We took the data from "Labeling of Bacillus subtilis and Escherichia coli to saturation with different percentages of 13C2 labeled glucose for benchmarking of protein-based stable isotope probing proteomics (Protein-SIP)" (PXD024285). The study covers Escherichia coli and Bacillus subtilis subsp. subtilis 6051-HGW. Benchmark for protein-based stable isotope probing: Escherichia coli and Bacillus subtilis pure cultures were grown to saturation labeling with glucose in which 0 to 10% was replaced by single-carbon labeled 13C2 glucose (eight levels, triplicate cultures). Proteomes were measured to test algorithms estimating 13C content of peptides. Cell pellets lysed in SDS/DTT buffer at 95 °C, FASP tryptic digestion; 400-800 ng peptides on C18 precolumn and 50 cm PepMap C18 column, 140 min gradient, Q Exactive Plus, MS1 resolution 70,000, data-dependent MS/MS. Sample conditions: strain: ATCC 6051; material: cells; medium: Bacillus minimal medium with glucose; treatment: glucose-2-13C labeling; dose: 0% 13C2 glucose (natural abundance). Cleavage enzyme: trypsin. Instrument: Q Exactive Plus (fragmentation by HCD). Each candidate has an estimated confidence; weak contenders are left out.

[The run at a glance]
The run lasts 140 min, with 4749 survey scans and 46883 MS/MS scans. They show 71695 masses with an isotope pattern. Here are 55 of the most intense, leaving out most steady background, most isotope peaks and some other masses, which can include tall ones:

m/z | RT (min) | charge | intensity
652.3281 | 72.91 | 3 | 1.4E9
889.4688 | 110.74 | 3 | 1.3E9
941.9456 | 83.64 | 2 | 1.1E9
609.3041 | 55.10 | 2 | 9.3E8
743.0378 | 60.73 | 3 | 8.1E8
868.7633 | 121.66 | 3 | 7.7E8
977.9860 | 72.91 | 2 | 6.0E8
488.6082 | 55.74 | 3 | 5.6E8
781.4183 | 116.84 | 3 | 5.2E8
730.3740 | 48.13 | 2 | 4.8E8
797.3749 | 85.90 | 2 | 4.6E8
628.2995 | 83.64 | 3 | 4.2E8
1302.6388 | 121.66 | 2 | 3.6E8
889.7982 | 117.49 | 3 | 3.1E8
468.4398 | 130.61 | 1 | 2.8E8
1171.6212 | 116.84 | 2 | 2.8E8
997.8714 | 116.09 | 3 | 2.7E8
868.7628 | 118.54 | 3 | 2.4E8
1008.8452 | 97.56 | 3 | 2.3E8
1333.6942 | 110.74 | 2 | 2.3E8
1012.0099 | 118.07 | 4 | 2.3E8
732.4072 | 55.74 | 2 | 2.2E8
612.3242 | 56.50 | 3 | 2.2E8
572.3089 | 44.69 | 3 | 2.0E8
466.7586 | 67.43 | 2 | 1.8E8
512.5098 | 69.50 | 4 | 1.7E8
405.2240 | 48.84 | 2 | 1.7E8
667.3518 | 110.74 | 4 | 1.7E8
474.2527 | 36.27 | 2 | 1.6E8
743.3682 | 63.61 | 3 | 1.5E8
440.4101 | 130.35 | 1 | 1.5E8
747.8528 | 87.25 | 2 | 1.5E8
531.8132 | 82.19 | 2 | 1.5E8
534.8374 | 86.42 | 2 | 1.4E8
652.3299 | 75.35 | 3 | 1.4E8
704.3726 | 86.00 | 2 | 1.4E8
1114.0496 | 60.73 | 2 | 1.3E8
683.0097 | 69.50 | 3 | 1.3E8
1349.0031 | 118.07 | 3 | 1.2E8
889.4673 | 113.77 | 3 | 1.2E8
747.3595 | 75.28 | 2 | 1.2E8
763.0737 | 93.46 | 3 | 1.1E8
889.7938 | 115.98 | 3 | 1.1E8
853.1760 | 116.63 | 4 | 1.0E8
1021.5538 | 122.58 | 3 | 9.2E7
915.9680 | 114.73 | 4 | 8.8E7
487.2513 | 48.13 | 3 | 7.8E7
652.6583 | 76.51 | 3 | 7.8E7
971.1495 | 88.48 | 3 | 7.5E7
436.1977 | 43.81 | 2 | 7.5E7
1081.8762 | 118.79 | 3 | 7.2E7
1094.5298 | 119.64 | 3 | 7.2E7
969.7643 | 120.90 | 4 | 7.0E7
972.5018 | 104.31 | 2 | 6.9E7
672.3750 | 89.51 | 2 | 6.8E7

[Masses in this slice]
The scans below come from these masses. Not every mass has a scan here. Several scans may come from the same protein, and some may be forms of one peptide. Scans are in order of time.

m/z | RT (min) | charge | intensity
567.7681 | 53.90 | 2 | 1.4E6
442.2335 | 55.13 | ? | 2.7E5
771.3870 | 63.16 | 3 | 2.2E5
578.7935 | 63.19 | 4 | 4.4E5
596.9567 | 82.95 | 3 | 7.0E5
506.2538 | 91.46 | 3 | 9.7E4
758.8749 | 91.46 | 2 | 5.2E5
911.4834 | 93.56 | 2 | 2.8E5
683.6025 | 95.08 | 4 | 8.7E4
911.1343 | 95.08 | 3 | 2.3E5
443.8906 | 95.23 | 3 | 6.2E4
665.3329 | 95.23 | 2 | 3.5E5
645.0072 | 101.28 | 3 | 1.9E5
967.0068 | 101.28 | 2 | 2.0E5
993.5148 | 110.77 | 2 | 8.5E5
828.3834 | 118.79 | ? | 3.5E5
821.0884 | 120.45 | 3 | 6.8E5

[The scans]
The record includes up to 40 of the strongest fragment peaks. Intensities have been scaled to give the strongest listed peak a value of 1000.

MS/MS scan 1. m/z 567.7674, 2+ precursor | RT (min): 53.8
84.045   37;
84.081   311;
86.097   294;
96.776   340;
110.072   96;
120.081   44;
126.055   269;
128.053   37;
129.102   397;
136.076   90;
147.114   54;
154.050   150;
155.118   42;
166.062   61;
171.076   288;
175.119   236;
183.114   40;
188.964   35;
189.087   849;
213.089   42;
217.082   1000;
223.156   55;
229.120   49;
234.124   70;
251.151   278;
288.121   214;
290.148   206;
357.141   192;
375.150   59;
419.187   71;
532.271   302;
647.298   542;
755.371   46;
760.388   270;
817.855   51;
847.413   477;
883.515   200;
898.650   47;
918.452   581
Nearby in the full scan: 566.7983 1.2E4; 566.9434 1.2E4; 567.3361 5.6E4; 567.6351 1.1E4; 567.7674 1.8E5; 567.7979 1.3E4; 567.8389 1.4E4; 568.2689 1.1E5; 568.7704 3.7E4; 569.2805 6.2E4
Match: SEASIDLEDR (confidence 0.99)
From: D-alanine aminotransferase (dat, O07597)
Matched peaks: 84.045 = imm. E-H2O | 86.097 = imm. L/I | 175.119 = y(1) | 189.087 = a(2) | 217.082 = b(2) | 229.120 = int. ID | 288.121 = b(3) | 290.148 = y(2) | 357.141 = b(4)-H2O | 375.150 = b(4) | 419.187 = y(3) | 532.271 = y(4) | 647.298 = y(5) | 760.388 = y(6) | 847.413 = y(7) | 918.452 = y(8)

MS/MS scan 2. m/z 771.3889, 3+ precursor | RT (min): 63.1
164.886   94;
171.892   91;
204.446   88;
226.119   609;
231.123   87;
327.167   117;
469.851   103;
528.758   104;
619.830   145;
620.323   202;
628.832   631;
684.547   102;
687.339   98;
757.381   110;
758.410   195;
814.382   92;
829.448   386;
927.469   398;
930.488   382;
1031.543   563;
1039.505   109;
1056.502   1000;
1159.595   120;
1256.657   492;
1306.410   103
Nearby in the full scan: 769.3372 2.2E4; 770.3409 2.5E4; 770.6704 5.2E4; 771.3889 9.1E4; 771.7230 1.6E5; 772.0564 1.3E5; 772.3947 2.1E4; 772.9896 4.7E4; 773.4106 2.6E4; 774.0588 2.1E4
Match: KHQYEAGLEPQTTAYTFTVK (confidence 0.90)
From: D-alanine aminotransferase (dat, O07597)
Matched peaks: 226.119 = int. PQ | 327.167 = int. PQT | 528.758 = b(9)++ | 619.830 = y(11)-H2O++ | 620.323 = y(11)-NH3++ | 628.832 = y(11)++ | 758.410 = y(6) | 814.382 = b(7) | 829.448 = y(7) | 927.469 = b(8) | 930.488 = y(8) | 1031.543 = y(9) | 1056.502 = b(9) | 1159.595 = y(10) | 1256.657 = y(11)

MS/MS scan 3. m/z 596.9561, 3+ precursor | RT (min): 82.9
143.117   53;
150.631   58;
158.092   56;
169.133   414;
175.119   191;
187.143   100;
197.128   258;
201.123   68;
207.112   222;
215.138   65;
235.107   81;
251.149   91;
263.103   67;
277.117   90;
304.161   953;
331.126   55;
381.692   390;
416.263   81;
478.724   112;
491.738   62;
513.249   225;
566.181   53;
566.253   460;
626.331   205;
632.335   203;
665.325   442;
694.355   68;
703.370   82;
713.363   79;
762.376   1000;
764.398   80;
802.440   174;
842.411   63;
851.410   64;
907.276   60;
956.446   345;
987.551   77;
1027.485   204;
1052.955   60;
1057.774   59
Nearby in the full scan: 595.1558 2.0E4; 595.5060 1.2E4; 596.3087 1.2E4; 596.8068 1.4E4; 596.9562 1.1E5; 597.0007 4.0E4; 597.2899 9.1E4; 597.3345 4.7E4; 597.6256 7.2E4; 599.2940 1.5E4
Match: FDIHLSENAPVFDER (confidence 0.99)
From: SPbeta prophage-derived uncharacterized protein YopJ (yopJ, O31928)
Matched peaks: 158.092 = y(1)-NH3 | 169.133 = int. PV-CO | 175.119 = y(1) | 197.128 = int. PV | 201.123 = int. LS | 235.107 = a(2) | 251.149 = int. IH | 263.103 = b(2) | 304.161 = y(2) | 331.126 = int. SEN | 381.692 = y(6)++ | 478.724 = b(8)++ | 513.249 = b(4) | 566.253 = y(4) | 626.331 = b(5) | 665.325 = y(5) | 713.363 = b(6) | 762.376 = y(6) | 842.411 = b(7) | 956.446 = b(8) | 1027.485 = b(9)

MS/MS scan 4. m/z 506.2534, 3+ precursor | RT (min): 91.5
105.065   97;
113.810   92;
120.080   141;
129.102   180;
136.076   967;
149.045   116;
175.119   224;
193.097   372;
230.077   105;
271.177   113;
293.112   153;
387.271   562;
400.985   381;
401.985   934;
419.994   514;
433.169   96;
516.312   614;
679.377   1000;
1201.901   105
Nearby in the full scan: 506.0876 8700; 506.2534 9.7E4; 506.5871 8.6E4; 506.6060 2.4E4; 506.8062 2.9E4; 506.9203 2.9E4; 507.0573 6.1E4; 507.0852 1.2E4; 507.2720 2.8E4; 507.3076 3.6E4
Match: GYQFGDGIYEVIR (confidence 0.90)
From: D-alanine aminotransferase (dat, O07597)
Matched peaks: 120.080 = imm. F | 136.076 = imm. Y | 175.119 = y(1) | 193.097 = a(2) | 230.077 = int. GDG | 271.177 = y(2)-NH3 | 293.112 = int. YE | 387.271 = y(3) | 516.312 = y(4) | 679.377 = y(5)

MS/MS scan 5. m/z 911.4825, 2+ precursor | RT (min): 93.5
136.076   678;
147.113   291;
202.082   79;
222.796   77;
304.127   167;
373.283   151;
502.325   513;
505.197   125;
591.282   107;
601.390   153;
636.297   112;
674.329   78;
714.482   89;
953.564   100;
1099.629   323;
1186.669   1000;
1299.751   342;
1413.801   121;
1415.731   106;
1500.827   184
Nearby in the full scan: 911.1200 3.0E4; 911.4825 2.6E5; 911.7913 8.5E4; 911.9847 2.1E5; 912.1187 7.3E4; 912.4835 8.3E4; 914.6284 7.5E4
Match: ASYSNLSEQQLVELIK (confidence 0.99)
From: SPbeta prophage-derived uncharacterized protein YopJ (yopJ, O31928)
Matched peaks: 136.076 = imm. Y | 147.113 = y(1) | 202.082 = int. SN | 304.127 = b(3)-H2O | 373.283 = y(3) | 502.325 = y(4) | 505.197 = b(5)-H2O | 601.390 = y(5) | 636.297 = b(6) | 714.482 = y(6) | 953.564 = y(8)-NH3 | 1099.629 = y(9) | 1186.669 = y(10) | 1299.751 = y(11) | 1413.801 = y(12) | 1500.827 = y(13)

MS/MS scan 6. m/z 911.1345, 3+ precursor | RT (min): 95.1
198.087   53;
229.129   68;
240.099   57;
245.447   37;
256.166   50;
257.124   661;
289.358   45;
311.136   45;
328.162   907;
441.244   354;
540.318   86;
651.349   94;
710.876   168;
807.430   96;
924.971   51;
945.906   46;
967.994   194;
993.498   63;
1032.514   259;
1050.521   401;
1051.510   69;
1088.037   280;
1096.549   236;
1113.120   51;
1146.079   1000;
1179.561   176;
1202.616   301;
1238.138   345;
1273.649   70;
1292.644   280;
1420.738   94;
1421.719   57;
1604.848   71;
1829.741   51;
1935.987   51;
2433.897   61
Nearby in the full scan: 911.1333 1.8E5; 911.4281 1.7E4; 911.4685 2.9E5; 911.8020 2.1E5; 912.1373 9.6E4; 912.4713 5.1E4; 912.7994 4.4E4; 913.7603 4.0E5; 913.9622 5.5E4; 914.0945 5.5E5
Match: NAAAIVQESGADALKLEGGEGVFESIR (confidence 0.99)
From: 3-methyl-2-oxobutanoate hydroxymethyltransferase (panB, P52996)
Matched peaks: 229.129 = a(3) | 240.099 = b(3)-NH3 | 256.166 = int. AAI | 257.124 = b(3) | 311.136 = b(4)-NH3 | 328.162 = b(4) | 441.244 = b(5) | 540.318 = b(6) | 651.349 = y(5) | 710.876 = y(13)++ | 807.430 = y(7) | 967.994 = y(19)++ | 993.498 = y(9) | 1032.514 = y(20)++ | 1050.521 = y(10) | 1088.037 = y(21)-NH3++ | 1096.549 = y(21)++ | 1146.079 = y(22)++ | 1179.561 = y(11) | 1202.616 = y(23)++ | 1238.138 = y(24)++ | 1273.649 = y(25)++ | 1292.644 = y(12) | 1420.738 = y(13) | 1421.719 = b(15)-H2O | 1604.848 = y(15)

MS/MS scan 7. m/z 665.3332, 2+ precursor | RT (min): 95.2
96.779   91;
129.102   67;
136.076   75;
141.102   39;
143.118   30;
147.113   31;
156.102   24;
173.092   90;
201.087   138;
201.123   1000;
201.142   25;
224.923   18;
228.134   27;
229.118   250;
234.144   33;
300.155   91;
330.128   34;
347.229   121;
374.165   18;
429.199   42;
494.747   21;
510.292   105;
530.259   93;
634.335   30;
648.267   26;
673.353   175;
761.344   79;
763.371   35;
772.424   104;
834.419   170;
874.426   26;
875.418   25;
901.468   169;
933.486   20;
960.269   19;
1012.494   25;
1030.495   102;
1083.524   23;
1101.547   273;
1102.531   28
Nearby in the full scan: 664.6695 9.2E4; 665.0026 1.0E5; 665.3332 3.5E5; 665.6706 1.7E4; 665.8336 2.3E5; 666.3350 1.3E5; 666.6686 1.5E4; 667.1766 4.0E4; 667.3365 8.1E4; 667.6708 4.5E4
Match: DIAEEVYYSLK (confidence 0.99)
From: SPbeta prophage-derived uncharacterized protein YopJ (yopJ, O31928)
Matched peaks: 129.102 = y(1)-H2O | 136.076 = imm. Y | 147.113 = y(1) | 173.092 = int. AE-CO | 201.087 = int. AE | 201.123 = a(2) | 229.118 = b(2) | 300.155 = b(3) | 330.128 = int. AEE | 347.229 = y(3) | 429.199 = b(4) | 510.292 = y(4) | 673.353 = y(5) | 772.424 = y(6) | 901.468 = y(7) | 1012.494 = y(8)-H2O | 1101.547 = y(9)

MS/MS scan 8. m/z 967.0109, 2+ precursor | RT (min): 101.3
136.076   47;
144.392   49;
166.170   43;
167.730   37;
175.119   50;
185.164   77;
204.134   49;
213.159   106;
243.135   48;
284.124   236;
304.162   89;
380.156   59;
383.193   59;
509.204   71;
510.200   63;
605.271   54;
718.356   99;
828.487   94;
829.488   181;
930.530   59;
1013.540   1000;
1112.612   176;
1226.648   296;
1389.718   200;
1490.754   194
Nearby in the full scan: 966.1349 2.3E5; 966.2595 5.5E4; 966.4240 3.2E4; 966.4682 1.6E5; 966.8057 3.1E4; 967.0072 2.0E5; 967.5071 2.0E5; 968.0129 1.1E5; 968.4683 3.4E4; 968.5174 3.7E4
Match: VLETTYNVPVVLWDER (confidence 0.99)
From: Putative pre-16S rRNA nuclease (yrrK, O34634)
Matched peaks: 136.076 = imm. Y | 175.119 = y(1) | 185.164 = a(2) | 213.159 = b(2) | 243.135 = int. LE | 304.162 = y(2) | 605.271 = y(4) | 718.356 = y(5) | 1013.540 = y(8) | 1112.612 = y(9) | 1226.648 = y(10) | 1389.718 = y(11) | 1490.754 = y(12)

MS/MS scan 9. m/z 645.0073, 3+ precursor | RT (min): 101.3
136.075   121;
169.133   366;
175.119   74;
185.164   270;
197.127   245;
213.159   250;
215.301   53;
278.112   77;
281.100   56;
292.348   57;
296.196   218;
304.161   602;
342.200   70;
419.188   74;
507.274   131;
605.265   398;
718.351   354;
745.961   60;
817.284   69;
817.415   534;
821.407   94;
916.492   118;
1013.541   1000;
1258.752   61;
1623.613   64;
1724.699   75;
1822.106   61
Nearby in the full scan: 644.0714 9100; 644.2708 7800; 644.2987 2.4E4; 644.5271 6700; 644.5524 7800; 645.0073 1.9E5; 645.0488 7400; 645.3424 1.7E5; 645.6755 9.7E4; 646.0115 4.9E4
Same neutral mass as scan 8, in a different charge state and at about the same time. Shared peaks include that scan's b(2), y(1), y(2), y(4), y(5) and y(8).
Match: VLETTYNVPVVLWDER (confidence 0.99)
From: Putative pre-16S rRNA nuclease (yrrK, O34634)
Matched peaks: 136.075 = imm. Y | 169.133 = int. VP-CO | 175.119 = y(1) | 185.164 = a(2) | 197.127 = int. VP | 213.159 = b(2) | 278.112 = int. YN | 296.196 = int. VPV | 304.161 = y(2) | 342.200 = b(3) | 419.188 = y(3) | 507.274 = y(8)++ | 605.265 = y(4) | 718.351 = y(5) | 817.415 = y(6) | 821.407 = b(7) | 916.492 = y(7) | 1013.541 = y(8)

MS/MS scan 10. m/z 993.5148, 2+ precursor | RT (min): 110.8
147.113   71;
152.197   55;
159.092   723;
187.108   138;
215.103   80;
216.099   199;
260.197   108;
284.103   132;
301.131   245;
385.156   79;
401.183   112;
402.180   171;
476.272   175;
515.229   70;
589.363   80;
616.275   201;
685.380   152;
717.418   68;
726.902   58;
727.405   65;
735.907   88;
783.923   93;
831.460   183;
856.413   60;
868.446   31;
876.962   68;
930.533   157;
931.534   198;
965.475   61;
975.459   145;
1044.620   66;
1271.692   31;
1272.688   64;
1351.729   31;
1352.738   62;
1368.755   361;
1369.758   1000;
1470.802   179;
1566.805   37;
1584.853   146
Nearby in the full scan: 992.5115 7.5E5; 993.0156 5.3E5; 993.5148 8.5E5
Match: no confident match

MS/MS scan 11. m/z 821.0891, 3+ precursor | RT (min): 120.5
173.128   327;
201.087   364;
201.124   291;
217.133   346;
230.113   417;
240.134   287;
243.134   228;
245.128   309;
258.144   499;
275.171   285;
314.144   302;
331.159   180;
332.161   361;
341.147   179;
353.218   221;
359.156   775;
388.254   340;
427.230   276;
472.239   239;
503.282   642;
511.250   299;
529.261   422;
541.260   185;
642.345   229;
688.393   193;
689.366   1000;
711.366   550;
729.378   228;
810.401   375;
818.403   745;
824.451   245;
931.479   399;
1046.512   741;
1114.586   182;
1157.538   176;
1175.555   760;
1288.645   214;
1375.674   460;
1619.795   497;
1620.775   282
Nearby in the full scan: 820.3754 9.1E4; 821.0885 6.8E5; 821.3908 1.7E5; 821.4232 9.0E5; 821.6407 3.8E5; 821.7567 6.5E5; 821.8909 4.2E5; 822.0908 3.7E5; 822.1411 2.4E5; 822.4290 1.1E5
Match: SAAEIGISLPFSIEDLEWDLQK (confidence 0.99)
From: D-alanine aminotransferase (dat, O07597)
Matched peaks: 173.128 = int. IS-CO | 201.087 = int. AE | 201.124 = int. IS | 217.133 = int. PF-CO | 230.113 = b(3) | 243.134 = int. EI | 245.128 = int. PF | 258.144 = y(2)-NH3 | 275.171 = y(2) | 331.159 = a(4) | 332.161 = int. PFS | 341.147 = b(4)-H2O | 359.156 = b(4) | 388.254 = y(3) | 472.239 = b(5) | 503.282 = y(4) | 511.250 = b(6)-H2O | 529.261 = b(6) | 642.345 = b(7) | 689.366 = y(5) | 711.366 = b(8)-H2O | 729.378 = b(8) | 810.401 = y(13)++ | 818.403 = y(6) | 824.451 = b(9)-H2O | 931.479 = y(7) | 1046.512 = y(8) | 1157.538 = y(9)-H2O | 1175.555 = y(9) | 1288.645 = y(10) | 1375.674 = y(11) | 1619.795 = y(13)

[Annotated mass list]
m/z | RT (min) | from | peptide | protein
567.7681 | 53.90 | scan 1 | SEASIDLEDR | dat
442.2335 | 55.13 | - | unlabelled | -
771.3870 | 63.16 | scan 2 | KHQYEAGLEPQTTAYTFTVK | dat
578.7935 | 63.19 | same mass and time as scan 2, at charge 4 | KHQYEAGLEPQTTAYTFTVK | dat
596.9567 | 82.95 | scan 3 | FDIHLSENAPVFDER | yopJ
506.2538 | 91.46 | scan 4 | GYQFGDGIYEVIR | dat
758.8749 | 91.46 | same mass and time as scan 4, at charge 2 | GYQFGDGIYEVIR | dat
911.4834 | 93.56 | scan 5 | ASYSNLSEQQLVELIK | yopJ
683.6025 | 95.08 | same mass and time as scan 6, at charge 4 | NAAAIVQESGADALKLEGGEGVFESIR | panB
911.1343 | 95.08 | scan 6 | NAAAIVQESGADALKLEGGEGVFESIR | panB
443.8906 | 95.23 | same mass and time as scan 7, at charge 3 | DIAEEVYYSLK | yopJ
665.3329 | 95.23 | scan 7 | DIAEEVYYSLK | yopJ
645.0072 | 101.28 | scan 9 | VLETTYNVPVVLWDER | yrrK
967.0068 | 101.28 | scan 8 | VLETTYNVPVVLWDER | yrrK
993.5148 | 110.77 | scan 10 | unlabelled | -
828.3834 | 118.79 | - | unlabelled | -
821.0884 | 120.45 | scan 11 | SAAEIGISLPFSIEDLEWDLQK | dat

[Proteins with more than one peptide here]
- Scans 1, 2, 4 and 11: 4 peptides of D-alanine aminotransferase (dat, O07597). These scans cover residues 13-35, 54-75 and 99-118 of its 282 residues.
- Scans 3, 5 and 7: 3 peptides of SPbeta prophage-derived uncharacterized protein YopJ (yopJ, O31928). These scans cover residues 27-42, 56-70 and 128-138 of its 138 residues.